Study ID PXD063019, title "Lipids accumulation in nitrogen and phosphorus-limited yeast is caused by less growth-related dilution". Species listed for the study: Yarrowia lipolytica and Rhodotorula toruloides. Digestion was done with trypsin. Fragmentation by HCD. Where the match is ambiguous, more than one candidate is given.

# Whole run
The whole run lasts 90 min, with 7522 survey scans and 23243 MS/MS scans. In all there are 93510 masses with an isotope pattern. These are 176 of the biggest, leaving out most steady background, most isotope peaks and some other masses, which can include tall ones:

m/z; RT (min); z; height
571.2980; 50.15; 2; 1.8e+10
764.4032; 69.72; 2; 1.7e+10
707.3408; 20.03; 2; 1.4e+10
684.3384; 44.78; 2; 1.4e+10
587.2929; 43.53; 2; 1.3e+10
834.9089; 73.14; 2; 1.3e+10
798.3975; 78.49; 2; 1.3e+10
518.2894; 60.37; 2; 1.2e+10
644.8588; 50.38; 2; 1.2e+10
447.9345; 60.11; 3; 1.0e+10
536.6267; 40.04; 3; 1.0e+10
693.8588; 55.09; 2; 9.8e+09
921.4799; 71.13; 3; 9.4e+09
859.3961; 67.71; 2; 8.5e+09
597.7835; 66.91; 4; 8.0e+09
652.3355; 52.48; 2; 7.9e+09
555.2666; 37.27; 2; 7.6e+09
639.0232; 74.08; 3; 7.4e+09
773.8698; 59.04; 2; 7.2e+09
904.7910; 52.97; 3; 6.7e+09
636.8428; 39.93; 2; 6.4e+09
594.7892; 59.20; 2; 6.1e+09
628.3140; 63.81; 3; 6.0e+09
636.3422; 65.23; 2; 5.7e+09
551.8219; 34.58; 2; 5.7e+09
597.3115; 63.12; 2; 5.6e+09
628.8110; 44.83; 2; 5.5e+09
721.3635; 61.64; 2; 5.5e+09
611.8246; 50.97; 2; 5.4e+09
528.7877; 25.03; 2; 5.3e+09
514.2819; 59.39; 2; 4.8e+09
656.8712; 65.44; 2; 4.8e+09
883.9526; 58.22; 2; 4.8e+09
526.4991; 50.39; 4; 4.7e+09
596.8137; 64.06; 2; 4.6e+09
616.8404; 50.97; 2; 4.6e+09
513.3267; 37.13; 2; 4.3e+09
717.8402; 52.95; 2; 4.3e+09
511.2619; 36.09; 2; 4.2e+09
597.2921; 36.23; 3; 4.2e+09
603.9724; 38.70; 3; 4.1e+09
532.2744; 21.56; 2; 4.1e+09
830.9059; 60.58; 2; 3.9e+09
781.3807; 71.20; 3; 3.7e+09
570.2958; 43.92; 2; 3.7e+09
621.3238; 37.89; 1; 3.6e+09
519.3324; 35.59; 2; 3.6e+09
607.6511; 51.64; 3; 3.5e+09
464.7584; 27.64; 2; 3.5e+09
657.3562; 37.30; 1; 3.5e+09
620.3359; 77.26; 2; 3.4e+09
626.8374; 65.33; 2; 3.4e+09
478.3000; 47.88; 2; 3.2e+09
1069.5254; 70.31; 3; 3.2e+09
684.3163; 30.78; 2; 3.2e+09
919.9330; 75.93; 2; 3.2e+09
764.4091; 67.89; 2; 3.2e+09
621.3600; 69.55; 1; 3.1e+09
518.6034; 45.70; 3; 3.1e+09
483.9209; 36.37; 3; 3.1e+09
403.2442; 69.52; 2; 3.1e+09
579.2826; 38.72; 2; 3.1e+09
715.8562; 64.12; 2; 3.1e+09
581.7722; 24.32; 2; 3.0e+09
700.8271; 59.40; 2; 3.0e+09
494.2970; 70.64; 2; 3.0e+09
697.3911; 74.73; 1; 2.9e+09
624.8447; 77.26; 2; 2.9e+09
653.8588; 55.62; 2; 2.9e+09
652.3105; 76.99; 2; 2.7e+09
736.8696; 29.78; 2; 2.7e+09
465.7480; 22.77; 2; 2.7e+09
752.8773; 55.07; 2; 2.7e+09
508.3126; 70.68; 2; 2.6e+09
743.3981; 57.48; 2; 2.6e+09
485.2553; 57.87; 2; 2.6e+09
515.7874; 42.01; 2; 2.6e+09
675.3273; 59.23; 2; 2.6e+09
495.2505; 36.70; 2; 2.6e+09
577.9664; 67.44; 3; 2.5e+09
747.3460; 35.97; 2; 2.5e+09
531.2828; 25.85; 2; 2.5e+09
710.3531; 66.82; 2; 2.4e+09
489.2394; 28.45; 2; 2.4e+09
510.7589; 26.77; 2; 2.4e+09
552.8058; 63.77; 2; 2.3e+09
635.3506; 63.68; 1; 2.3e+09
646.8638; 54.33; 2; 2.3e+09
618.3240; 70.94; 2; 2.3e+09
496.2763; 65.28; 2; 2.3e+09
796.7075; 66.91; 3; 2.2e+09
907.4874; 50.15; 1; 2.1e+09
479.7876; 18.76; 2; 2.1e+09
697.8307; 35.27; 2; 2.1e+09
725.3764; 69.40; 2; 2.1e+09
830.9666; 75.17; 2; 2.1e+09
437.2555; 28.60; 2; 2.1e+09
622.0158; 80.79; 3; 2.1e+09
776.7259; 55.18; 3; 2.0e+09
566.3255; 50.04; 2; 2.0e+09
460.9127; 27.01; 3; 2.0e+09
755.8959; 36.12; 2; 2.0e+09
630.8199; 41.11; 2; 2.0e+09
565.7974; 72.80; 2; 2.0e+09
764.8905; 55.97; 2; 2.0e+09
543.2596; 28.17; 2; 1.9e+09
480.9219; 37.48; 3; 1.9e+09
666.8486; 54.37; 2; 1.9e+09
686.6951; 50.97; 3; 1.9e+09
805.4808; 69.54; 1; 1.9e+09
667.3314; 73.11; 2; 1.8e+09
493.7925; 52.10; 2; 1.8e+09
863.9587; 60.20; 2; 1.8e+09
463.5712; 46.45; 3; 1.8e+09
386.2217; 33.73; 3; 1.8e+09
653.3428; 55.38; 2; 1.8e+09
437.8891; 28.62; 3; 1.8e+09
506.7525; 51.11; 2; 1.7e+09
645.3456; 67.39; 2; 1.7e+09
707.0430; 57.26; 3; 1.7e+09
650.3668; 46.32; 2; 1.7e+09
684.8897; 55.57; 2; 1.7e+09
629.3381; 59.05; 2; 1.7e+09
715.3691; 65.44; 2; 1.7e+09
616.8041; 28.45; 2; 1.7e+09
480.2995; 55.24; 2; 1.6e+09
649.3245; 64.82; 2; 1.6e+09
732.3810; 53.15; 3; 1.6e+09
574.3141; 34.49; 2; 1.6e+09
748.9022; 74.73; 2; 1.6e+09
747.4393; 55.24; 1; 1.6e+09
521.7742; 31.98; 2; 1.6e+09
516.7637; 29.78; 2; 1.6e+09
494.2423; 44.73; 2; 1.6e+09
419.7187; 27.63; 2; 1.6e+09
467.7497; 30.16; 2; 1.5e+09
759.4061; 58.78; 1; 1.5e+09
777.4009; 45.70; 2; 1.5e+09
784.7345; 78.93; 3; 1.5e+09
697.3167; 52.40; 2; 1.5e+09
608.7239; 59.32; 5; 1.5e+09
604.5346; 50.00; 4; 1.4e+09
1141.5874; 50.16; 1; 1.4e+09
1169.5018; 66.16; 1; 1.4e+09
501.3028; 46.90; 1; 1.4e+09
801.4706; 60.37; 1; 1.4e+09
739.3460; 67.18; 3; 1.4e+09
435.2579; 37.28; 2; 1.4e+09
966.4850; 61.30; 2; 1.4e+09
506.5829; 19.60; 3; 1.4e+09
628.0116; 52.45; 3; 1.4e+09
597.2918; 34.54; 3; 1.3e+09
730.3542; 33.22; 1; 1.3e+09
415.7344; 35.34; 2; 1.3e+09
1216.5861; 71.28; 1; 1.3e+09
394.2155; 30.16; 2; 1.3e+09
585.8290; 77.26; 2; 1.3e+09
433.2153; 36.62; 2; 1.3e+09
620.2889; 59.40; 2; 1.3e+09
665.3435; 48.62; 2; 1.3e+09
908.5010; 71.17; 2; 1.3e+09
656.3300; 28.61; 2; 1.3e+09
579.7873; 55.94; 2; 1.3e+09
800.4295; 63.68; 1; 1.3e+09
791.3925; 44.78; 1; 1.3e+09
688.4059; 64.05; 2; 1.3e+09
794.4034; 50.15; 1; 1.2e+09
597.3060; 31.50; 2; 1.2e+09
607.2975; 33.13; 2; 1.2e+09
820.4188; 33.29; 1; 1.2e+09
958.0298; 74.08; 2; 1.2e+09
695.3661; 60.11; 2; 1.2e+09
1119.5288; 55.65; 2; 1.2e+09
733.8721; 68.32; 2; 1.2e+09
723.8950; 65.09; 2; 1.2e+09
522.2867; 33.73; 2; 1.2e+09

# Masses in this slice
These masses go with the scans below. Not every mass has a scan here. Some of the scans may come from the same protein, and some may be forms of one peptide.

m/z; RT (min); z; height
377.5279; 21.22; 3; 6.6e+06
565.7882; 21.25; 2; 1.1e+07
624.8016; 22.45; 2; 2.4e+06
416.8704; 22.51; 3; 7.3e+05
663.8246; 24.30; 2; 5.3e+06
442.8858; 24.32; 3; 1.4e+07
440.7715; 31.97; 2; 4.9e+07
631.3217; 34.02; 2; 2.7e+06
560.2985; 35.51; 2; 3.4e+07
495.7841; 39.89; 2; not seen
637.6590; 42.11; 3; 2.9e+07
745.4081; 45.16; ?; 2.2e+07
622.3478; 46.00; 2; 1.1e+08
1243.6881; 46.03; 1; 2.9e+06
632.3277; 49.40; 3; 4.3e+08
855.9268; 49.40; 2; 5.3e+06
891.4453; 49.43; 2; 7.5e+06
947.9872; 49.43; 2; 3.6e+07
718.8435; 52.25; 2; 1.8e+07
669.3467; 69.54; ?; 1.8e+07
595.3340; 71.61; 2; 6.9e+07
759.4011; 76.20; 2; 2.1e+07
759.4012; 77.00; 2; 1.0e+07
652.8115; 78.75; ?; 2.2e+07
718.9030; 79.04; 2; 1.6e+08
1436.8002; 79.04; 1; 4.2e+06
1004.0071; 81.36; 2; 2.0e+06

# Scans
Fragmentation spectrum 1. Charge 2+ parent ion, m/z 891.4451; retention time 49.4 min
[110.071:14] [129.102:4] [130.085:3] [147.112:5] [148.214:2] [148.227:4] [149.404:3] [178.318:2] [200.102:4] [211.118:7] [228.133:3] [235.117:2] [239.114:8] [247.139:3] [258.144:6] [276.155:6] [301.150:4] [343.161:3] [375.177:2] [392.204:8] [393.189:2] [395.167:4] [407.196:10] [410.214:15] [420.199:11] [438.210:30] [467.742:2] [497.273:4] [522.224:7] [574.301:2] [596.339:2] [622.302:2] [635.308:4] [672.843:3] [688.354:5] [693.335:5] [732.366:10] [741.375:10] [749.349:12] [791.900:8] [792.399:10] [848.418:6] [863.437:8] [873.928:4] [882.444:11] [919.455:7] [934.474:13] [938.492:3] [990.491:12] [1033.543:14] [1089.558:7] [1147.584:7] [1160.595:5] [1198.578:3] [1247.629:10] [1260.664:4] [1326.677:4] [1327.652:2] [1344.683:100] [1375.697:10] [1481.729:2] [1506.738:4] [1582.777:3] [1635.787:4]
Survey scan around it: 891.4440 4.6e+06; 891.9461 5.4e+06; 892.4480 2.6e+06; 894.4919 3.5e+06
First choice: AQTHPSAVAAVNLDMEK (0.99)
Identified fragments: [(110.071, "imm H"), (129.102, "y1-H2O"), (130.085, "y1-NH3"), (147.112, "y1"), (200.102, "b2"), (211.118, "internal-TH-CO"), (228.133, "internal-NL"), (235.117, "internal-HP"), (239.114, "internal-TH"), (258.144, "y2-H2O"), (276.155, "y2"), (301.150, "b3"), (343.161, "internal-NLD"), (393.189, "internal-HPSA"), (407.196, "y3"), (410.214, "a4"), (420.199, "b4-H2O"), (438.210, "b4"), (467.742, "b10++"), (497.273, "internal-PSAVAA"), (522.224, "y4"), (574.301, "b12++"), (635.308, "y5"), (672.843, "y13++"), (688.354, "b14++"), (693.335, "b7"), (732.366, "y14-H2O++"), (741.375, "y14++"), (749.349, "y6"), (791.900, "y15++"), (792.399, "b8"), (848.418, "y7"), (863.437, "b9"), (882.444, "p-H2O++"), (919.455, "y8"), (934.474, "b10"), (990.491, "y9"), (1033.543, "b11"), (1089.558, "y10"), (1147.584, "b12"), (1160.595, "y11"), (1247.629, "y12"), (1260.664, "b13"), (1326.677, "y13-H2O"), (1327.652, "y13-NH3"), (1344.683, "y13"), (1375.697, "b14"), (1481.729, "y14"), (1506.738, "b15"), (1582.777, "y15"), (1635.787, "b16")]

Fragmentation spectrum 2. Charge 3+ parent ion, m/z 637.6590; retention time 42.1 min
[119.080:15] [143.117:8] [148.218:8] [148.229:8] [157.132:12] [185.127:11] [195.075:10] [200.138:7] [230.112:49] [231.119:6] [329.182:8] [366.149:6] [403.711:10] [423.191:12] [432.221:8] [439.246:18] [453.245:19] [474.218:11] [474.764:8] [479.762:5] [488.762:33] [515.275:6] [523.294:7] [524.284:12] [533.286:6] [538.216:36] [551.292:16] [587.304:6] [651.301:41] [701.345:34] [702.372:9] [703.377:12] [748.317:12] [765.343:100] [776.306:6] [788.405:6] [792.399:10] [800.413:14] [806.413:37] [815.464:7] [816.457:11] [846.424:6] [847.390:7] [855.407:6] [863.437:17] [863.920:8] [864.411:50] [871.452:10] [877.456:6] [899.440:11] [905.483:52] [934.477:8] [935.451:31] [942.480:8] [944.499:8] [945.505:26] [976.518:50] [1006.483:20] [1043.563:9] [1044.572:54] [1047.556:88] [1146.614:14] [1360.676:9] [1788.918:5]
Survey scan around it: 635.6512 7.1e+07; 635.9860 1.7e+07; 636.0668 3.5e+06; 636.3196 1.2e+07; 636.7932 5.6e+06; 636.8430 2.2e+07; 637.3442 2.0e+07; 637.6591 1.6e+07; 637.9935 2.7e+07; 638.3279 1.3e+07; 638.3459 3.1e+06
First choice: LAQTHPSAVAAVNLDM(ox)EK (0.99)
Identified fragments: [(157.132, "a2"), (185.127, "b2"), (403.711, "b8++"), (423.191, "y3"), (453.245, "b9++"), (474.218, "y4-CH4SO"), (479.762, "b10-H2O++"), (488.762, "b10++"), (515.275, "b11-H2O++"), (523.294, "a5"), (524.284, "b11++"), (533.286, "b5-H2O"), (538.216, "y4"), (551.292, "b5"), (587.304, "y5-CH4SO"), (651.301, "y5"), (701.345, "y6-CH4SO"), (748.317, "y6-NH3"), (765.343, "y6"), (788.405, "b8-H2O"), (800.413, "y7-CH4SO"), (806.413, "b8"), (847.390, "y7-NH3"), (855.407, "y16-NH3++"), (863.920, "y16++"), (864.411, "y7"), (871.452, "y8-CH4SO"), (899.440, "y17++"), (905.483, "b9"), (935.451, "y8"), (976.518, "b10"), (1006.483, "y9"), (1047.556, "b11"), (1146.614, "b12"), (1360.676, "y13")]
Further peaks fit a co-eluting peptide: TQVELENQIAK (2+), giving b2 230.112, b3 329.182, y6 702.372, y7 815.464, y8 944.499

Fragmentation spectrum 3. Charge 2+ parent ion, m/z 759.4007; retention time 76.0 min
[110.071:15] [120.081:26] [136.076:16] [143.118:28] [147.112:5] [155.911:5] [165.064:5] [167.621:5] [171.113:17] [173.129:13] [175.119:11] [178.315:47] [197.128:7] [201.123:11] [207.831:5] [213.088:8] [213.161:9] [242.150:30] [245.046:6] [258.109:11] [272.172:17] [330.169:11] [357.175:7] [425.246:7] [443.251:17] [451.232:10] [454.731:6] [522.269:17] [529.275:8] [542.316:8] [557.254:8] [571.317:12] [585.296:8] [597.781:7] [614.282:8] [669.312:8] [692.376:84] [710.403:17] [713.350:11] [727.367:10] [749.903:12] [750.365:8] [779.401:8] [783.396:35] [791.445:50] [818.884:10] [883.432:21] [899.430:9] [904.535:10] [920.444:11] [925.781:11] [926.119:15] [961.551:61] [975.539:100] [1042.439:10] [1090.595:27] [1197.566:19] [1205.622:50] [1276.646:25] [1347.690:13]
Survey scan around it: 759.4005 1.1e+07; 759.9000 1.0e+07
First choice: GIAADEGLVGIAFER (0.99)
Identified fragments: [(120.081, "imm F"), (143.118, "a2"), (171.113, "b2"), (175.119, "y1"), (213.161, "internal-LV"), (242.150, "b3"), (258.109, "internal-AAD"), (451.232, "y3"), (522.269, "y4"), (557.254, "b6"), (614.282, "b7"), (692.376, "y6"), (727.367, "b8"), (791.445, "y7"), (904.535, "y8"), (961.551, "y9"), (1090.595, "y10"), (1205.622, "y11"), (1276.646, "y12"), (1347.690, "y13")]

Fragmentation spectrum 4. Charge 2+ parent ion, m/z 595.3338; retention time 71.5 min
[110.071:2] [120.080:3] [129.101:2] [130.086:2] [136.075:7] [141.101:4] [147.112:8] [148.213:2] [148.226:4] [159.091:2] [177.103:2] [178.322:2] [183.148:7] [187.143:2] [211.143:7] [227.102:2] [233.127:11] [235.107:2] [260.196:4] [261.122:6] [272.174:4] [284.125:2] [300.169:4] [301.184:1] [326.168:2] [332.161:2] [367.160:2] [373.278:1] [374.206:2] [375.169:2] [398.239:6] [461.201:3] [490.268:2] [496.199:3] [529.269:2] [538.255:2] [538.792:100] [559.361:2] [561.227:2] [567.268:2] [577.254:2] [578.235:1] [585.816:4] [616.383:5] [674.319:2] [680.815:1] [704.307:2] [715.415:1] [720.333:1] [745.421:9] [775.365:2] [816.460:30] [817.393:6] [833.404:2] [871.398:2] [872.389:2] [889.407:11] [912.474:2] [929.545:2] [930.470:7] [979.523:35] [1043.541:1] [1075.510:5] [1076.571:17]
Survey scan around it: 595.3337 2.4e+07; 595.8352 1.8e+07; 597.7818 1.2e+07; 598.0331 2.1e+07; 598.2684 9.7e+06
First choice: IPYAEGWLIK (0.99)
Identified fragments: [(129.101, "y1-H2O"), (130.086, "y1-NH3"), (136.075, "imm Y"), (147.112, "y1"), (159.091, "imm W"), (183.148, "a2"), (211.143, "b2"), (233.127, "internal-PY-CO"), (235.107, "internal-YA"), (260.196, "y2"), (261.122, "internal-PY"), (272.174, "internal-WL-CO"), (300.169, "internal-WL"), (332.161, "internal-PYA"), (373.278, "y3"), (374.206, "b3"), (461.201, "internal-PYAE"), (490.268, "y8++"), (538.792, "y9++"), (559.361, "y4"), (616.383, "y5"), (704.307, "internal-PYAEGW"), (745.421, "y6"), (816.460, "y7"), (817.393, "b7"), (912.474, "b8-H2O"), (930.470, "b8"), (979.523, "y8"), (1043.541, "b9"), (1076.571, "y9")]

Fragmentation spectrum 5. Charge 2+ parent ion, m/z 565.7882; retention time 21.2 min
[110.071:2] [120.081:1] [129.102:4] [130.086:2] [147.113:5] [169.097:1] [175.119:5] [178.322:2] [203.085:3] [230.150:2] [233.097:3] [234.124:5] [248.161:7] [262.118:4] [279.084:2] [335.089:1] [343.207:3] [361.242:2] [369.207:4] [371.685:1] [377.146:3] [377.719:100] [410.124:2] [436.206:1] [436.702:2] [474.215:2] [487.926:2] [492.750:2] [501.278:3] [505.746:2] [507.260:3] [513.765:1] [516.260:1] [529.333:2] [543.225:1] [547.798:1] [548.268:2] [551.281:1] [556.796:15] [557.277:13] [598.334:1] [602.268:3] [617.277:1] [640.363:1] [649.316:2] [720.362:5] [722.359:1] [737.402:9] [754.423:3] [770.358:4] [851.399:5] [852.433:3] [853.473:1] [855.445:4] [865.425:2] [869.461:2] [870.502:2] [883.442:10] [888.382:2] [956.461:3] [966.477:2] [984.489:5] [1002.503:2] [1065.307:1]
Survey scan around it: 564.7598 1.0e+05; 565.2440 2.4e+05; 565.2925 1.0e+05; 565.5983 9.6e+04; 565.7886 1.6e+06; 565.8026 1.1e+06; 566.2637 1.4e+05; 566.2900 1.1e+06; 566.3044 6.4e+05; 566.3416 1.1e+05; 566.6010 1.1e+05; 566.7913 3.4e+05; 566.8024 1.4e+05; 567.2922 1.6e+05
First choice: NFDPASRPAR (0.80); anything else (0.20)
Identified fragments: [(120.081, "imm F"), (169.097, "internal-PA"), (175.119, "y1"), (234.124, "a2"), (262.118, "b2"), (343.207, "y3"), (369.207, "y7-NH3++"), (377.146, "b3"), (377.719, "y7++"), (557.277, "p-NH3++"), (640.363, "y6-NH3"), (737.402, "y7-NH3"), (754.423, "y7"), (770.358, "b7-H2O"), (852.433, "y8-NH3"), (869.461, "y8"), (956.461, "b9")]

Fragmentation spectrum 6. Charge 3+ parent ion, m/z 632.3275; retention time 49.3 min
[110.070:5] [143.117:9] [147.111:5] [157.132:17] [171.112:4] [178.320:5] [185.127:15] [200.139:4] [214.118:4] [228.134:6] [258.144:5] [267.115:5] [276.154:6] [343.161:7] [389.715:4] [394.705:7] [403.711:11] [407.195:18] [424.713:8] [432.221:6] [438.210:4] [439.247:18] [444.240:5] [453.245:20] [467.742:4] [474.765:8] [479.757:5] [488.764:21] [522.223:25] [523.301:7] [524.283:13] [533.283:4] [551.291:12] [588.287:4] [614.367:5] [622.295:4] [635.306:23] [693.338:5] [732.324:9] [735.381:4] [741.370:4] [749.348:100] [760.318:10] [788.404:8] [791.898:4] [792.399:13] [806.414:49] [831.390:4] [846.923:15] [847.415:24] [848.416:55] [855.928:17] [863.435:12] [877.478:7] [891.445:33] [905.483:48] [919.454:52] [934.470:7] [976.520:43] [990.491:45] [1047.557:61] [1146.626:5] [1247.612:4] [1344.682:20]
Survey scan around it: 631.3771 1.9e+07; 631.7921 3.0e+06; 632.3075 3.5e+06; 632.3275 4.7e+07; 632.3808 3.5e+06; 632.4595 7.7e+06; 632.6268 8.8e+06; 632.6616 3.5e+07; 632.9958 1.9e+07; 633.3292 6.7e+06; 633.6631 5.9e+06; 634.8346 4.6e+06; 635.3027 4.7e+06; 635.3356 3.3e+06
Compared with scan 2, the neutral mass is about 15.99 Da lighter. The peaks in common include that scan's b8++, b9, b9++, b10, b10++, b11, b11++ and b12. Moved by the same mass: that scan's y3 to 407.195, y4 to 522.223, y5 to 635.306, y6 to 749.348, y7 to 848.416.
First choice: LAQTHPSAVAAVNLDMEK (0.99)
Identified fragments: [(110.070, "imm H"), (143.117, "internal-AV-CO"), (147.111, "y1"), (157.132, "a2"), (171.112, "internal-AV"), (185.127, "b2"), (200.139, "internal-NL-CO"), (214.118, "internal-VN"), (228.134, "internal-NL"), (258.144, "y2-H2O"), (276.154, "y2"), (343.161, "internal-NLD"), (394.705, "b8-H2O++"), (403.711, "b8++"), (407.195, "y3"), (424.713, "y7++"), (438.210, "internal-AQTH"), (444.240, "b9-H2O++"), (453.245, "b9++"), (479.757, "b10-H2O++"), (488.764, "b10++"), (522.223, "y4"), (523.301, "a5"), (524.283, "b11++"), (533.283, "b5-H2O"), (551.291, "b5"), (635.306, "y5"), (732.324, "y6-NH3"), (735.381, "b7"), (741.370, "y14++"), (749.348, "y6"), (788.404, "b8-H2O"), (791.898, "y15++"), (806.414, "b8"), (831.390, "y7-NH3"), (846.923, "y16-H2O++"), (847.415, "y16-NH3++"), (848.416, "y7"), (855.928, "y16++"), (891.445, "y17++"), (905.483, "b9"), (919.454, "y8"), (976.520, "b10"), (990.491, "y9"), (1047.557, "b11"), (1146.626, "b12"), (1344.682, "y13")]

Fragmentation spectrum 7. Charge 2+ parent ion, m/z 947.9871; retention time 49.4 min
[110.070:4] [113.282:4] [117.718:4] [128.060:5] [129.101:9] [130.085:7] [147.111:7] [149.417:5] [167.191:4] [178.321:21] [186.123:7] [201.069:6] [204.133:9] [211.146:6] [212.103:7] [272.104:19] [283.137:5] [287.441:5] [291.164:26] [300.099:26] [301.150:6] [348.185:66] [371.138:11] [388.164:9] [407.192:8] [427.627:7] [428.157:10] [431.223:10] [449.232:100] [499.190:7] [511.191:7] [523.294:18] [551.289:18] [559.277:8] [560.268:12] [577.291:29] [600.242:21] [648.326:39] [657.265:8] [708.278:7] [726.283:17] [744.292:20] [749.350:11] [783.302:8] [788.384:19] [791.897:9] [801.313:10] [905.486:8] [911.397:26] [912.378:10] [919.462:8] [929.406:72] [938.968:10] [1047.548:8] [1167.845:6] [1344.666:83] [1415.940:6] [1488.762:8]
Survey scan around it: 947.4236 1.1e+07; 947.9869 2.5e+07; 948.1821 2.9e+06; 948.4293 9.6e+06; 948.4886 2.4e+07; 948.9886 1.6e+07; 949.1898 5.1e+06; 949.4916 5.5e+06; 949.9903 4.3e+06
The same neutral mass as scan 6, in a different charge state and at about the same time. The peaks in common include scan 6's b9, b11, y1, y3, y6, y8, y13 and y15++.
First choice: LAQTHPSAVAAVNLDMEK (0.90)
Identified fragments: [(110.070, "imm H"), (129.101, "y1-H2O"), (130.085, "y1-NH3"), (147.111, "y1"), (283.137, "internal-AQT-H2O"), (301.150, "internal-AQT"), (407.192, "y3"), (523.294, "a5"), (551.289, "b5"), (749.350, "y6"), (788.384, "b8-H2O"), (791.897, "y15++"), (905.486, "b9"), (919.462, "y8"), (938.968, "p-H2O++"), (1047.548, "b11"), (1344.666, "y13"), (1488.762, "b15")]

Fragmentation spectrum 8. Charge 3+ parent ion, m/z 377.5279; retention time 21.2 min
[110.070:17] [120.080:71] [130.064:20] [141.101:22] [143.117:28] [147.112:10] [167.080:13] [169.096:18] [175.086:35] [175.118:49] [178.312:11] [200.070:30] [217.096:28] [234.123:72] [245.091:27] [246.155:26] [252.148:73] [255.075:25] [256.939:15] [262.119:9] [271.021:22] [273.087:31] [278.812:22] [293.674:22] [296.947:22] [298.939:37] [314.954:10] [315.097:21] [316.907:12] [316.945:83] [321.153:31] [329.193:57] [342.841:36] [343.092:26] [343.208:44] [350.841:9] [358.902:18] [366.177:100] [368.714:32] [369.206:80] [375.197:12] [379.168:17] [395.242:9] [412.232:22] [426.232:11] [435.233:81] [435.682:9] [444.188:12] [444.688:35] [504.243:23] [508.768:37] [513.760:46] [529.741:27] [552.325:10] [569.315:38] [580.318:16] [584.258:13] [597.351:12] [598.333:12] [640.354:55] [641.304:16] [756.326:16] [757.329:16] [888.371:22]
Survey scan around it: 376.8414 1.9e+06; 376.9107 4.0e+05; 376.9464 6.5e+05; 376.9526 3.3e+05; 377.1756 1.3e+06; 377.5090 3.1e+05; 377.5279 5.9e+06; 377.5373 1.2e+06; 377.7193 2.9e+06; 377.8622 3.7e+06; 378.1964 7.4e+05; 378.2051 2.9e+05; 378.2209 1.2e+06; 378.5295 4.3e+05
First choice: NFDPASRPAR (0.99)
Identified fragments: [(120.080, "imm F"), (175.118, "y1"), (234.123, "a2"), (245.091, "b2-NH3"), (246.155, "y2"), (252.148, "y7+++"), (262.119, "b2"), (293.674, "y5++"), (329.193, "y6++"), (343.208, "y3"), (368.714, "y7-H2O++"), (369.206, "y7-NH3++"), (412.232, "internal-PASR"), (426.232, "y8-H2O++"), (435.233, "y8++"), (508.768, "y9++"), (569.315, "y5-NH3"), (580.318, "internal-PASRPA"), (640.354, "y6-NH3")]

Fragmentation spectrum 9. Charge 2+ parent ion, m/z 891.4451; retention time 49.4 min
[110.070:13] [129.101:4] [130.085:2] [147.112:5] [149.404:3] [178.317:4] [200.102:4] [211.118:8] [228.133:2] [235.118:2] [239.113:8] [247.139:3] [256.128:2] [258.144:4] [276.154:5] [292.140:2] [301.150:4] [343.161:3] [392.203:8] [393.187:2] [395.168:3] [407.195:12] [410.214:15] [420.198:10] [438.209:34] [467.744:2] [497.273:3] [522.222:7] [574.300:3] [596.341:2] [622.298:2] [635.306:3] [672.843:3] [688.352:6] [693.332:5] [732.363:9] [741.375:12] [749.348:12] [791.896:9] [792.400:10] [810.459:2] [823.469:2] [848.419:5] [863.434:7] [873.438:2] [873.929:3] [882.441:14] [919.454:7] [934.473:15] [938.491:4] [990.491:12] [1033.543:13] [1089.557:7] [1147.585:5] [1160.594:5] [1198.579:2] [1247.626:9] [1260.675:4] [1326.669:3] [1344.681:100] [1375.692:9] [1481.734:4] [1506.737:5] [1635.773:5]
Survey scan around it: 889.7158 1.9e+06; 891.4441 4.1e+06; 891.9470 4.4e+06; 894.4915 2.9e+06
The same precursor as scan 1 and at about the same time. The peaks in common include scan 1's y10, y11, y12, y13, y13++, y14, y14++ and y15++.
First choice: AQTHPSAVAAVNLDMEK (0.99)
Identified fragments: [(110.070, "imm H"), (129.101, "y1-H2O"), (130.085, "y1-NH3"), (147.112, "y1"), (200.102, "b2"), (211.118, "internal-TH-CO"), (228.133, "internal-NL"), (235.118, "internal-HP"), (239.113, "internal-TH"), (256.128, "internal-PSA"), (258.144, "y2-H2O"), (276.154, "y2"), (301.150, "b3"), (343.161, "internal-NLD"), (393.187, "internal-HPSA"), (407.195, "y3"), (410.214, "a4"), (420.198, "b4-H2O"), (438.209, "b4"), (467.744, "b10++"), (497.273, "internal-PSAVAA"), (522.222, "y4"), (574.300, "b12++"), (622.298, "b6"), (635.306, "y5"), (672.843, "y13++"), (688.352, "b14++"), (693.332, "b7"), (732.363, "y14-H2O++"), (741.375, "y14++"), (749.348, "y6"), (791.896, "y15++"), (792.400, "b8"), (848.419, "y7"), (863.434, "b9"), (882.441, "p-H2O++"), (919.454, "y8"), (934.473, "b10"), (990.491, "y9"), (1033.543, "b11"), (1089.557, "y10"), (1147.585, "b12"), (1160.594, "y11"), (1247.626, "y12"), (1260.675, "b13"), (1326.669, "y13-H2O"), (1344.681, "y13"), (1375.692, "b14"), (1481.734, "y14"), (1506.737, "b15"), (1635.773, "b16")]

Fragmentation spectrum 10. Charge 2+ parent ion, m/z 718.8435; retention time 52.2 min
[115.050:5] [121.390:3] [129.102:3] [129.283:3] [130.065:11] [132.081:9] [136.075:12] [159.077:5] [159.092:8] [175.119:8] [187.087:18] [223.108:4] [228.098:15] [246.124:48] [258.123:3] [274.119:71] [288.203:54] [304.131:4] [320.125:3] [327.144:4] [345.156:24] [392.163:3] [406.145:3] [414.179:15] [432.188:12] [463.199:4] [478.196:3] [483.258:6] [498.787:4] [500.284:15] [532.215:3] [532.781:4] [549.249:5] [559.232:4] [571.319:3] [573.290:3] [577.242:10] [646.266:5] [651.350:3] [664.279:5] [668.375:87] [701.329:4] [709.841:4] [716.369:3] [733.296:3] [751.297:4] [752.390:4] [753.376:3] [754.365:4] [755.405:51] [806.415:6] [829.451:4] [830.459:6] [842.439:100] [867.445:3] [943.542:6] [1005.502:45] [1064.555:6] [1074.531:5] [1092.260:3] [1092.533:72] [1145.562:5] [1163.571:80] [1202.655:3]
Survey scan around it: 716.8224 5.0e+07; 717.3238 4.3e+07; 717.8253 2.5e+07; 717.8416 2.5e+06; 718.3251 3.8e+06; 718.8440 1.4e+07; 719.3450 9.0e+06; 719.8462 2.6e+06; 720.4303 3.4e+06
First choice: SWASYSSPAPDLR (0.99)
Identified fragments: [(136.075, "imm Y"), (159.077, "internal-AS"), (159.092, "imm W"), (175.119, "y1"), (246.124, "a2"), (258.123, "internal-WA"), (274.119, "b2"), (288.203, "y2"), (327.144, "b3-H2O"), (345.156, "b3"), (414.179, "b4-H2O"), (432.188, "b4"), (483.258, "y4-NH3"), (500.284, "y4"), (571.319, "y5"), (577.242, "b5-H2O"), (651.350, "y6-NH3"), (664.279, "b6-H2O"), (668.375, "y6"), (709.841, "p-H2O++"), (755.405, "y7"), (842.439, "y8"), (1005.502, "y9"), (1074.531, "y10-H2O"), (1092.533, "y10"), (1145.562, "y11-H2O"), (1163.571, "y11")]

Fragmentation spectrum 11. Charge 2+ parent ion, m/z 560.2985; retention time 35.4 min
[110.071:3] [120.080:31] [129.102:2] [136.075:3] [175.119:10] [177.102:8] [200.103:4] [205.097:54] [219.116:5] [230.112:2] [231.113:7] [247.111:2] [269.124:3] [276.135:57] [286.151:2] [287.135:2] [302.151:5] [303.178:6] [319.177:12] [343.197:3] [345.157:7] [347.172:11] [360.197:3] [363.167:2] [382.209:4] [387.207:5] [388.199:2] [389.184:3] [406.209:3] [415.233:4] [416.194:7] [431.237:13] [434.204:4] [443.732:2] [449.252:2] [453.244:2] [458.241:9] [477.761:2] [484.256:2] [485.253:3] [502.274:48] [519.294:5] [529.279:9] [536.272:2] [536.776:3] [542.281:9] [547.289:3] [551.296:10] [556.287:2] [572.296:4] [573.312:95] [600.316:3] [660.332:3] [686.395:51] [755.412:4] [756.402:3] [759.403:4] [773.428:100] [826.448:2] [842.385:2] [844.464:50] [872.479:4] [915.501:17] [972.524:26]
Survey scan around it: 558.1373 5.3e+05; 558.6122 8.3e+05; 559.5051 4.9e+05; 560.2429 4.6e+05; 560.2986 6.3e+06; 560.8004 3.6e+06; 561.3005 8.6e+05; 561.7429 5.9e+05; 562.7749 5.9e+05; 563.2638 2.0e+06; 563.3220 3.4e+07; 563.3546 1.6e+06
First choice: FGAASLAAQQR (0.99)
Identified fragments: [(120.080, "imm F"), (175.119, "y1"), (177.102, "a2"), (200.103, "internal-AQ"), (205.097, "b2"), (230.112, "internal-AAS"), (276.135, "b3"), (286.151, "y2-NH3"), (287.135, "internal-GAAS"), (303.178, "y2"), (319.177, "a4"), (343.197, "internal-AASL"), (347.172, "b4"), (406.209, "a5"), (416.194, "b5-H2O"), (431.237, "y3"), (434.204, "b5"), (449.252, "y9-H2O++"), (477.761, "y10-H2O++"), (485.253, "y4-NH3"), (502.274, "y4"), (519.294, "a6"), (529.279, "b6-H2O"), (547.289, "b6"), (551.296, "p-H2O++"), (556.287, "y5-NH3"), (573.312, "y5"), (600.316, "b7-H2O"), (686.395, "y6"), (755.412, "y7-H2O"), (756.402, "y7-NH3"), (773.428, "y7"), (826.448, "y8-H2O"), (844.464, "y8"), (915.501, "y9"), (972.524, "y10")]

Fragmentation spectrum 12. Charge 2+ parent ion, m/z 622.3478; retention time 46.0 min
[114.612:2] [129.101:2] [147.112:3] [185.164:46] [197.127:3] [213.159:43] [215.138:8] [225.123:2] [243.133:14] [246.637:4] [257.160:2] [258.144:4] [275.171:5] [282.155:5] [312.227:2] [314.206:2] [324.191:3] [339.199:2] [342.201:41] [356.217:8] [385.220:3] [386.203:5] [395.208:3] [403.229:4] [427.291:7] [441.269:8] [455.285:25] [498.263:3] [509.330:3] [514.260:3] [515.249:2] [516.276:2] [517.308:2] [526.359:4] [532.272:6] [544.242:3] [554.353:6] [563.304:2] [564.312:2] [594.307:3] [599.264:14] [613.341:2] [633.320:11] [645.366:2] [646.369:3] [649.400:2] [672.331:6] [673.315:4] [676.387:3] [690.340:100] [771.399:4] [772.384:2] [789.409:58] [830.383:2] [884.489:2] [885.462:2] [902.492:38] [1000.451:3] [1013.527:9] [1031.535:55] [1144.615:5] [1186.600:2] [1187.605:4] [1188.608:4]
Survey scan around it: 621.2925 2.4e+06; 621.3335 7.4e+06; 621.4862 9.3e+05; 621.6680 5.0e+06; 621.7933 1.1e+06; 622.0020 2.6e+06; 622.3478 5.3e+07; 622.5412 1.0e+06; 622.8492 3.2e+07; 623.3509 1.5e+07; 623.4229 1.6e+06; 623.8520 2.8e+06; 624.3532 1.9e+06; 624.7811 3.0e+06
First choice: VLELVGTEQQK (0.99)
Identified fragments: [(129.101, "y1-H2O"), (147.112, "y1"), (185.164, "a2"), (213.159, "b2"), (215.138, "internal-LE-CO"), (225.123, "internal-LE-H2O"), (243.133, "internal-LE"), (257.160, "y2-H2O"), (258.144, "y2-NH3"), (275.171, "y2"), (314.206, "a3"), (324.191, "b3-H2O"), (342.201, "b3"), (356.217, "internal-LEL"), (385.220, "y3-H2O"), (386.203, "y3-NH3"), (395.208, "y7++"), (403.229, "y3"), (427.291, "a4"), (455.285, "b4"), (514.260, "y4-H2O"), (515.249, "y4-NH3"), (516.276, "y9++"), (526.359, "a5"), (532.272, "y4"), (554.353, "b5"), (613.341, "p-H2O++"), (633.320, "y5"), (672.331, "y6-H2O"), (673.315, "y6-NH3"), (690.340, "y6"), (771.399, "y7-H2O"), (772.384, "y7-NH3"), (789.409, "y7"), (884.489, "y8-H2O"), (885.462, "y8-NH3"), (902.492, "y8"), (1013.527, "y9-H2O"), (1031.535, "y9"), (1144.615, "y10")]

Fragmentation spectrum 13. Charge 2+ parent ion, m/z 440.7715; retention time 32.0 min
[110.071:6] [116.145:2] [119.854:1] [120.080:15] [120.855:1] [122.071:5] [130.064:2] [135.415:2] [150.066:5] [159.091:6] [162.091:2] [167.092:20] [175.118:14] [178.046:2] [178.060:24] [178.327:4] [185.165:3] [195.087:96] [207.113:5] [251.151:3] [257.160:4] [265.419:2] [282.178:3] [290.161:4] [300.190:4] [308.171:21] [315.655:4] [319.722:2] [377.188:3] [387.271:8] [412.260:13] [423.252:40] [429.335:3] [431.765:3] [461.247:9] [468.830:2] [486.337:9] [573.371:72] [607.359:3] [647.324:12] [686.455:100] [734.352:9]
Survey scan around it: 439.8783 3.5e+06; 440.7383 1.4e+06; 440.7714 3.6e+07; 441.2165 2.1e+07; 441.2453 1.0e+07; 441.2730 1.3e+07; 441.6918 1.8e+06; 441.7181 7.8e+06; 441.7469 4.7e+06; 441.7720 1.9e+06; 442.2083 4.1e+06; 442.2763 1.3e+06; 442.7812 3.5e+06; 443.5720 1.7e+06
First choice: GHLSVIVR (0.99)
Identified fragments: [(110.071, "imm H"), (167.092, "a2"), (175.118, "y1"), (195.087, "b2"), (251.151, "internal-HL"), (257.160, "y2-NH3"), (282.178, "internal-LSV-H2O"), (290.161, "b3-H2O"), (300.190, "internal-LSV"), (308.171, "b3"), (377.188, "b4-H2O"), (387.271, "y3"), (412.260, "y7++"), (431.765, "p-H2O++"), (486.337, "y4"), (573.371, "y5"), (607.359, "b6"), (686.455, "y6")]

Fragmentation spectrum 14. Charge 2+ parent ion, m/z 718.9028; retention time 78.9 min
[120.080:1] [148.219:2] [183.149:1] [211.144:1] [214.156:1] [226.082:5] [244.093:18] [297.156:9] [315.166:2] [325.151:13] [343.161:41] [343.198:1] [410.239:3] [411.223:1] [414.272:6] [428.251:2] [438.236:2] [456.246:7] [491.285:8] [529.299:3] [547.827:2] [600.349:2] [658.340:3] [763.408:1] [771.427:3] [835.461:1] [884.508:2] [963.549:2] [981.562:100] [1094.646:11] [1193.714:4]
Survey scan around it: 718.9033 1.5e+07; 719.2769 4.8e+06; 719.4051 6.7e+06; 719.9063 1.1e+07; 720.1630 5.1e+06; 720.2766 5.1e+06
First choice: ENVIPLIEDGPLK (0.99)
Identified fragments: [(183.149, "internal-IP-CO"), (211.144, "internal-IP"), (226.082, "b2-H2O"), (244.093, "b2"), (315.166, "a3"), (325.151, "b3-H2O"), (343.161, "b3"), (414.272, "y4"), (428.251, "a4"), (438.236, "b4-H2O"), (456.246, "b4"), (491.285, "y9++"), (529.299, "y5"), (547.827, "y10++"), (658.340, "y6"), (771.427, "y7"), (884.508, "y8"), (963.549, "y9-H2O"), (981.562, "y9"), (1094.646, "y10"), (1193.714, "y11")]

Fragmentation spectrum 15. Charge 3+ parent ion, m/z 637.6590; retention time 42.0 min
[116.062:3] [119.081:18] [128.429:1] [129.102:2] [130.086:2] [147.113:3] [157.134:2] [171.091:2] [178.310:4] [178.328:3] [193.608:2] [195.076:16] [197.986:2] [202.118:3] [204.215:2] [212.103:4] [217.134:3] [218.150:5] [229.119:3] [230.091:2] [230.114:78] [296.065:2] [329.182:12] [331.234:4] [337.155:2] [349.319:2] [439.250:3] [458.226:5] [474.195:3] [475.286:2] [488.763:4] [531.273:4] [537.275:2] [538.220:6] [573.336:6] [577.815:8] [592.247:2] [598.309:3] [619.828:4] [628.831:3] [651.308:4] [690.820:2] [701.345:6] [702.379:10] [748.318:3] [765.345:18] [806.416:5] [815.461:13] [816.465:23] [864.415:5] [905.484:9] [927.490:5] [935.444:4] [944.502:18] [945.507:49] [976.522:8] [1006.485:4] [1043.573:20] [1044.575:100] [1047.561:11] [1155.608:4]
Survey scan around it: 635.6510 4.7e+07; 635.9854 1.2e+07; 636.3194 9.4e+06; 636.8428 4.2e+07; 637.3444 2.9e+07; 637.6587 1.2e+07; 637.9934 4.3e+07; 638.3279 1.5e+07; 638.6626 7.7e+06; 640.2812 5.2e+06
The same precursor as scan 2 and at about the same time. Recurring here: scan 2's b10++, b11, y4, y5, y6, y7, y8 and y9.
First choice: LAQTHPSAVAAVNLDM(ox)EK (0.99)
Identified fragments: [(129.102, "y1-H2O"), (130.086, "y1-NH3"), (147.113, "y1"), (157.134, "a2"), (212.103, "y3++"), (488.763, "b10++"), (538.220, "y4"), (651.308, "y5"), (701.345, "y6-CH4SO"), (748.318, "y6-NH3"), (765.345, "y6"), (806.416, "b8"), (864.415, "y7"), (905.484, "b9"), (935.444, "y8"), (976.522, "b10"), (1006.485, "y9"), (1047.561, "b11")]
Further peaks fit a co-eluting peptide: TQVELENQIAK (2+), giving y2 218.150, b2 230.114, b3 329.182, y3 331.234, b4 458.226, y5 573.336, y6 702.379, y7 815.461, y8 944.502, y9 1043.573

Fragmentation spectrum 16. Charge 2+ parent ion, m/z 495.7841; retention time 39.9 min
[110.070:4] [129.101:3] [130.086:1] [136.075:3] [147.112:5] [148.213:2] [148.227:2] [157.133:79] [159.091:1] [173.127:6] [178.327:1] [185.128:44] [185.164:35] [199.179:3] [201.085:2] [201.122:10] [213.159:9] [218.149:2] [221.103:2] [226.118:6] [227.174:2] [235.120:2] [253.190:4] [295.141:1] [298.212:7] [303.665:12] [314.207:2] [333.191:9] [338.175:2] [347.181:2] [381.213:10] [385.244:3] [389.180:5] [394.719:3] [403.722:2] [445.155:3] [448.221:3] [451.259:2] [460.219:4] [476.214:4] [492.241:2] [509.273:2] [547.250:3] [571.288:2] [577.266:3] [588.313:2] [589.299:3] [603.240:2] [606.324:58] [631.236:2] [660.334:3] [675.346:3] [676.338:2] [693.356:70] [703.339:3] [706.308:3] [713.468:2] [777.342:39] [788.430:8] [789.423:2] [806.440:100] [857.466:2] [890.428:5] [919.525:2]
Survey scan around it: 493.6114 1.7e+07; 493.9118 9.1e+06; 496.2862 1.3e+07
First choice: ALLSPQYAK (0.99)
Identified fragments: [(129.101, "y1-H2O"), (130.086, "y1-NH3"), (136.075, "imm Y"), (147.112, "y1"), (157.133, "a2"), (185.128, "b2"), (199.179, "internal-LL-CO"), (201.122, "y2-NH3"), (218.149, "y2"), (226.118, "internal-PQ"), (227.174, "internal-LL"), (298.212, "b3"), (303.665, "y5++"), (314.207, "internal-LLS"), (338.175, "y6-H2O++"), (347.181, "y6++"), (381.213, "y3"), (385.244, "b4"), (389.180, "internal-PQY"), (394.719, "y7-H2O++"), (403.722, "y7++"), (451.259, "y8-H2O++"), (460.219, "internal-PQYA"), (476.214, "internal-SPQY"), (492.241, "y4-NH3"), (509.273, "y4"), (589.299, "y5-NH3"), (606.324, "y5"), (675.346, "y6-H2O"), (693.356, "y6"), (788.430, "y7-H2O"), (806.440, "y7"), (919.525, "y8")]
Further peaks fit a co-eluting peptide: VIAEEDWK (2+), giving b2 213.159, y2 333.191, y3 448.221, y5 706.308, y6 777.342, y7 890.428

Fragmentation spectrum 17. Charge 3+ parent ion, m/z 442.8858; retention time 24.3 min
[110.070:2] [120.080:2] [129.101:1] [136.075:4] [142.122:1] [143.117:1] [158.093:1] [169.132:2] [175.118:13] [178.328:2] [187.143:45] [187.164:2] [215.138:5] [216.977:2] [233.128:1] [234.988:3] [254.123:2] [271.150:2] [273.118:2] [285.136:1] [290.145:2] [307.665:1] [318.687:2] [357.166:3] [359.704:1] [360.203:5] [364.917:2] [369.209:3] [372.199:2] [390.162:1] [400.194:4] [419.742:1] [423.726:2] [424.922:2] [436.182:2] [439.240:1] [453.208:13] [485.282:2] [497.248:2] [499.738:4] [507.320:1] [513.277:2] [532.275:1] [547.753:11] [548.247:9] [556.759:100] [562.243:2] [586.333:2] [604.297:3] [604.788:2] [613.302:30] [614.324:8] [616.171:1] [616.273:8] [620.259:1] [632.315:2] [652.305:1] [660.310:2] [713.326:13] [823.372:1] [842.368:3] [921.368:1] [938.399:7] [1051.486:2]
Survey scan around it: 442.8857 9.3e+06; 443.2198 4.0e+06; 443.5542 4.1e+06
First choice: TLNREPYYDR (0.99)
Identified fragments: [(136.075, "imm Y"), (158.093, "y1-NH3"), (175.118, "y1"), (187.143, "a2"), (215.138, "b2"), (271.150, "internal-NR"), (273.118, "y2-NH3"), (290.145, "y2"), (307.665, "b5++"), (357.166, "y5++"), (390.162, "internal-EPY"), (400.194, "internal-NRE"), (436.182, "y3-NH3"), (453.208, "y3"), (485.282, "b4"), (497.248, "internal-NREP"), (499.738, "y7++"), (513.277, "internal-LNRE"), (547.753, "y8-H2O++"), (548.247, "y8-NH3++"), (556.759, "y8++"), (586.333, "a5"), (604.297, "y9-H2O++"), (604.788, "y9-NH3++"), (613.302, "y9++"), (614.324, "b5"), (616.273, "y4"), (713.326, "y5"), (842.368, "y6")]

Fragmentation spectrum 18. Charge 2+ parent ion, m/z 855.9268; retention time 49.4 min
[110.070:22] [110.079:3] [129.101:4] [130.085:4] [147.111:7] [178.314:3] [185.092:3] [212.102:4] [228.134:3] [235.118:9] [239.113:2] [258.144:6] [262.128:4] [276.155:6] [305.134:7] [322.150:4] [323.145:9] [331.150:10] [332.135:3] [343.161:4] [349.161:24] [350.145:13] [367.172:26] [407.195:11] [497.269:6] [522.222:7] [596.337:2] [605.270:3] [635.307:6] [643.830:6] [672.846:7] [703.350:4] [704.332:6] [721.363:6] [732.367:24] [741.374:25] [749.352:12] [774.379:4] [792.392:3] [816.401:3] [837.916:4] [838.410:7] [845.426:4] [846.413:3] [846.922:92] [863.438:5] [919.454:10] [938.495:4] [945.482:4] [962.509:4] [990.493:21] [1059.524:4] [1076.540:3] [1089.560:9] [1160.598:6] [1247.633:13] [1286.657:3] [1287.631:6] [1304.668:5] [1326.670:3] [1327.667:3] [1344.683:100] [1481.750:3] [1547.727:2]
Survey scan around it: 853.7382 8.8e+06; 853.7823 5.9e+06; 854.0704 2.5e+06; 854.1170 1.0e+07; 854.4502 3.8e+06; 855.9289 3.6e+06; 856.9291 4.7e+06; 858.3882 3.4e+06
Compared with scan 1, this peptide measures about 71.04 Da lighter. The two peak together, so the shorter may have broken off the longer in the ion source. The peaks in common include scan 1's y9, y10, y11, y12, y13, y13++, y14 and y14++. Shifted by that mass: that scan's b4 to 367.172 (b3 here), b8 to 721.363 (b7 here), b9 to 792.392 (b8 here), b10 to 863.438 (b9 here), b11 to 962.509 (b10 here).
First choice: QTHPSAVAAVNLDMEK (0.99)
Identified fragments: [(110.070, "imm H"), (129.101, "y1-H2O"), (130.085, "y1-NH3"), (147.111, "y1"), (185.092, "internal-PS"), (212.102, "b2-H2O"), (228.134, "internal-NL"), (235.118, "internal-HP"), (239.113, "internal-TH"), (258.144, "y2-H2O"), (276.155, "y2"), (322.150, "internal-HPS"), (343.161, "internal-NLD"), (349.161, "b3-H2O"), (350.145, "b3-NH3"), (367.172, "b3"), (407.195, "y3"), (497.269, "internal-PSAVAA"), (522.222, "y4"), (605.270, "b6-NH3"), (635.307, "y5"), (643.830, "b13-H2O++"), (672.846, "y13++"), (703.350, "b7-H2O"), (704.332, "b7-NH3"), (721.363, "b7"), (732.367, "y14-H2O++"), (741.374, "y14++"), (749.352, "y6"), (792.392, "b8"), (845.426, "b9-H2O"), (846.413, "b9-NH3"), (846.922, "p-H2O++"), (863.438, "b9"), (919.454, "y8"), (945.482, "b10-NH3"), (962.509, "b10"), (990.493, "y9"), (1059.524, "b11-NH3"), (1076.540, "b11"), (1089.560, "y10"), (1160.598, "y11"), (1247.633, "y12"), (1286.657, "b13-H2O"), (1287.631, "b13-NH3"), (1304.668, "b13"), (1326.670, "y13-H2O"), (1327.667, "y13-NH3"), (1344.683, "y13"), (1481.750, "y14"), (1547.727, "b15-NH3")]

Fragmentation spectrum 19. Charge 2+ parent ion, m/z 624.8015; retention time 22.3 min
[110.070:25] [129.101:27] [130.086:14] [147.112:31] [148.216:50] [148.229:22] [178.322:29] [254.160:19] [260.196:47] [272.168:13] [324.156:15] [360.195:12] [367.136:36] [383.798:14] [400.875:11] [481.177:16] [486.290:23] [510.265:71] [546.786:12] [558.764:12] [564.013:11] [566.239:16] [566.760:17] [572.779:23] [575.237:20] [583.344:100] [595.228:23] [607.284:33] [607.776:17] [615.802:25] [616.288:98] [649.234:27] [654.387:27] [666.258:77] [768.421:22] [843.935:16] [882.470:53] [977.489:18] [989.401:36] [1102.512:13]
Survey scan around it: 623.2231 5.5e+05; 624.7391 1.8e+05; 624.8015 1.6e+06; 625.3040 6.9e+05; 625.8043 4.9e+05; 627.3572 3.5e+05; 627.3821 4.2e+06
First choice: DNHNNAPPELK (0.99)
Identified fragments: [(110.070, "imm H"), (129.101, "y1-H2O"), (130.086, "y1-NH3"), (147.112, "y1"), (260.196, "y2"), (324.156, "internal-PPE"), (367.136, "b3"), (481.177, "b4"), (486.290, "y4"), (510.265, "y9++"), (558.764, "y10-NH3++"), (583.344, "y5"), (595.228, "b5"), (615.802, "p-H2O++"), (616.288, "p-NH3++"), (649.234, "b6-NH3"), (654.387, "y6"), (666.258, "b6"), (768.421, "y7"), (882.470, "y8"), (989.401, "b9")]

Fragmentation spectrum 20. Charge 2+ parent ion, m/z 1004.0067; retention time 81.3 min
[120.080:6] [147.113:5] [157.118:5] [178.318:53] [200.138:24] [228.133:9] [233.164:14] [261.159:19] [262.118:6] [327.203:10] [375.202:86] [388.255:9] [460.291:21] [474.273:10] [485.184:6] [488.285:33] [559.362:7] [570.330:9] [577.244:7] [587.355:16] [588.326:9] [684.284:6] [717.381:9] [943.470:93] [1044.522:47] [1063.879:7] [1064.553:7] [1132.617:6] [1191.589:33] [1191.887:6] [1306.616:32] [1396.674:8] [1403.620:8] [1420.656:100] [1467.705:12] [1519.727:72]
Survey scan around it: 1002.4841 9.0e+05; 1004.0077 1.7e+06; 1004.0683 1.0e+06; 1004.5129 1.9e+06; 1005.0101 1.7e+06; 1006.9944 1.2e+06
First choice: LFNIVNDFTPEEEAQIK (0.99)
Identified fragments: [(120.080, "imm F"), (147.113, "y1"), (200.138, "internal-NI-CO"), (228.133, "internal-NI"), (233.164, "a2"), (261.159, "b2"), (262.118, "internal-FN"), (327.203, "internal-NIV"), (375.202, "b3"), (388.255, "y3"), (460.291, "a4"), (474.273, "internal-FNIV"), (485.184, "internal-PEEE"), (488.285, "b4"), (559.362, "a5"), (570.330, "b5-NH3"), (587.355, "b5"), (684.284, "internal-PEEEAQ"), (717.381, "y6"), (943.470, "y8"), (1044.522, "y9"), (1064.553, "b9"), (1191.589, "y10"), (1306.616, "y11"), (1403.620, "y12-NH3"), (1420.656, "y12"), (1519.727, "y13")]

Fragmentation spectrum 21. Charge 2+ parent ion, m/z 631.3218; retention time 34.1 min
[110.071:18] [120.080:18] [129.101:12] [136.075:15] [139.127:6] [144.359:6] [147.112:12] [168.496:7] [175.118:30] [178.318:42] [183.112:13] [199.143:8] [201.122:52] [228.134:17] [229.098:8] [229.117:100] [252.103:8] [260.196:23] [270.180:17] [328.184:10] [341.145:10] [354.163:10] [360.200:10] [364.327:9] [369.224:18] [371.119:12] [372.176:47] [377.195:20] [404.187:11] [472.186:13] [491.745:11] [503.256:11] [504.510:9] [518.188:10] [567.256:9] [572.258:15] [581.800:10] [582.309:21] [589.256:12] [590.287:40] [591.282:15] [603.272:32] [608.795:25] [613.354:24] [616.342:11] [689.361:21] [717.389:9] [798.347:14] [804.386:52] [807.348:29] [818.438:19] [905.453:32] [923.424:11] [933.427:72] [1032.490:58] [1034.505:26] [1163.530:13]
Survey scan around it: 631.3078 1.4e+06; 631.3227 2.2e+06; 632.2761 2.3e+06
First choice: LNESTTLVNDR (0.90)
Identified fragments: [(175.118, "y1"), (228.134, "b2"), (404.187, "y3"), (503.256, "y4"), (616.342, "y5"), (717.389, "y6"), (818.438, "y7"), (905.453, "y8"), (1034.505, "y9")]

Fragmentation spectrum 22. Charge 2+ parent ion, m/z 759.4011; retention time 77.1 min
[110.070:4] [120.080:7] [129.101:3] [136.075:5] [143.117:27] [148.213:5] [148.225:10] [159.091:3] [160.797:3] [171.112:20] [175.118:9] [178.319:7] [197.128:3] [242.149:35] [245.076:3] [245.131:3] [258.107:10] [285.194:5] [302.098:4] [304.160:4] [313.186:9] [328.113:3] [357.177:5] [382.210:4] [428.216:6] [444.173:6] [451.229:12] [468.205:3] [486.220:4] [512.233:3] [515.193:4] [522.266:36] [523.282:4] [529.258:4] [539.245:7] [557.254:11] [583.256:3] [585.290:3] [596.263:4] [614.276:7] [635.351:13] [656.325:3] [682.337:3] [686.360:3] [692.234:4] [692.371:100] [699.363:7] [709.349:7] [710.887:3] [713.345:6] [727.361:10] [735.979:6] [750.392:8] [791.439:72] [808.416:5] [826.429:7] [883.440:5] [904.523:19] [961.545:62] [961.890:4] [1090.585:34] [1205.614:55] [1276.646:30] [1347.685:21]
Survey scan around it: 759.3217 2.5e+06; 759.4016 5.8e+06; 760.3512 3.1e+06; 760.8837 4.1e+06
Same precursor as scan 3. Recurring here: that scan's y6, y7, y8, y9, y10, y11, y12 and y13.
First choice: GIAADEGLVGIAFER (0.99)
Identified fragments: [(120.080, "imm F"), (143.117, "a2"), (171.112, "b2"), (175.118, "y1"), (242.149, "b3"), (245.076, "internal-DE"), (258.107, "internal-AAD"), (302.098, "internal-DEG"), (304.160, "y2"), (313.186, "b4"), (428.216, "b5"), (451.229, "y3"), (522.266, "y4"), (529.258, "a6"), (539.245, "b6-H2O"), (557.254, "b6"), (596.263, "b7-H2O"), (614.276, "b7"), (635.351, "y5"), (692.371, "y6"), (699.363, "a8"), (709.349, "b8-H2O"), (727.361, "b8"), (750.392, "p-H2O++"), (791.439, "y7"), (808.416, "b9-H2O"), (826.429, "b9"), (904.523, "y8"), (961.545, "y9"), (1090.585, "y10"), (1205.614, "y11"), (1276.646, "y12"), (1347.685, "y13")]

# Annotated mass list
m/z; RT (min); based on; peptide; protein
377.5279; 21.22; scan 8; NFDPASRPAR; Amino-acid acetyltransferase, mitochondrial (A0A0K3CJG3)
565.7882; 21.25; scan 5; NFDPASRPAR (uncertain); Amino-acid acetyltransferase, mitochondrial (A0A0K3CJG3), if the peptide is right
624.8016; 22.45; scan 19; DNHNNAPPELK; Translocation protein SEC62 (A0A061BCL0)
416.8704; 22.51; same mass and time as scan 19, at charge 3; DNHNNAPPELK; Translocation protein SEC62 (A0A061BCL0)
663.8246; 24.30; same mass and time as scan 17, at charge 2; TLNREPYYDR; Amino-acid acetyltransferase, mitochondrial (A0A0K3CJG3)
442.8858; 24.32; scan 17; TLNREPYYDR; Amino-acid acetyltransferase, mitochondrial (A0A0K3CJG3)
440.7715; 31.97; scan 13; GHLSVIVR; Thioredoxin-like fold domain-containing protein (A0A0K3C742)
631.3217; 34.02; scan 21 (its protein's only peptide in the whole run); LNESTTLVNDR; N-acetyltransferase 9 (A0A511K7V6) (rests on one peptide)
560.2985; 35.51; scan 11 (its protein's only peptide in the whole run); FGAASLAAQQR; BY PROTMAP: gi|472586348|gb|EMS23876.1| Dynamitin subunit 2 [Rhodosporidium toruloides NP11] gi|647397564|emb|CDR40685.1| RHTO0S05e06238g1_1 [Rhodosporidium toruloides] (A0A0K3CM90) (rests on one peptide)
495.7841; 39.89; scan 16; ALLSPQYAK; Translocation protein SEC62 (A0A061BCL0)
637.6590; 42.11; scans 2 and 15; LAQTHPSAVAAVNLDM(ox)EK; Coatomer subunit gamma (A0A0K3CEE4)
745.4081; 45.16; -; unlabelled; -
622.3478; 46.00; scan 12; VLELVGTEQQK; Acyl-CoA dehydrogenase/oxidase, N-terminal and middle domain-containing protein (A0A0K3C5B5)
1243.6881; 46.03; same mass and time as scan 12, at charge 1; VLELVGTEQQK; Acyl-CoA dehydrogenase/oxidase, N-terminal and middle domain-containing protein (A0A0K3C5B5)
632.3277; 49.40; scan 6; LAQTHPSAVAAVNLDMEK; Coatomer subunit gamma (A0A0K3CEE4)
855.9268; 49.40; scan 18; QTHPSAVAAVNLDMEK; Coatomer subunit gamma (A0A0K3CEE4)
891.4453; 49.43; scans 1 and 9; AQTHPSAVAAVNLDMEK; Coatomer subunit gamma (A0A0K3CEE4)
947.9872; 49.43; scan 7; LAQTHPSAVAAVNLDMEK; Coatomer subunit gamma (A0A0K3CEE4)
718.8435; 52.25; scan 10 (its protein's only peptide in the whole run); SWASYSSPAPDLR; tRNA (uracil-O(2)-)-methyltransferase (A0A0K3CAW9) (rests on one peptide)
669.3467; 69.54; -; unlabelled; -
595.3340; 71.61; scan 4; IPYAEGWLIK; Amino-acid acetyltransferase, mitochondrial (A0A0K3CJG3)
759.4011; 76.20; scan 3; GIAADEGLVGIAFER; Acyl-CoA dehydrogenase/oxidase, N-terminal and middle domain-containing protein (A0A0K3C5B5)
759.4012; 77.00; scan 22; GIAADEGLVGIAFER; Acyl-CoA dehydrogenase/oxidase, N-terminal and middle domain-containing protein (A0A0K3C5B5)
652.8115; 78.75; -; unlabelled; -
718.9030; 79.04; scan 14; ENVIPLIEDGPLK; Thioredoxin-like fold domain-containing protein (A0A0K3C742)
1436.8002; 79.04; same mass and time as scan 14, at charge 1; ENVIPLIEDGPLK; Thioredoxin-like fold domain-containing protein (A0A0K3C742)
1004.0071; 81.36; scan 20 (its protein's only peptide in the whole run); LFNIVNDFTPEEEAQIK; E3 ubiquitin ligase complex SCF subunit (A0A511KBS7) (rests on one peptide)

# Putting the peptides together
- Scans 1, 2, 6, 7, 9, 15 and 18: 3 peptides of Coatomer subunit gamma (FGENESH: predicted gene_5.326, A0A0K3CEE4). These scans cover residues 331-348 of its 910 residues.
- Scans 3, 12 and 22: 2 peptides of Acyl-CoA dehydrogenase/oxidase, N-terminal and middle domain-containing protein (FGENESH: predicted gene_1.710, A0A0K3C5B5). These scans cover residues 97-111 and 148-158 of its 599 residues.
- Scans 4, 8 and 17: 3 peptides of Amino-acid acetyltransferase, mitochondrial (FGENESH: predicted gene_8.498, A0A0K3CJG3). These scans cover residues 72-81, 506-515 and 784-793 of its 963 residues. Scan 5 may belong here too.
- Scans 13 and 14: 2 peptides of Thioredoxin-like fold domain-containing protein (FGENESH: predicted gene_2.544, A0A0K3C742). These scans cover residues 42-62 of its 218 residues.
- Scans 16 and 19: 2 peptides of Translocation protein SEC62 (RHTO0S_13e05248g, A0A061BCL0). These scans cover residues 8-18 and 53-61 of its 280 residues.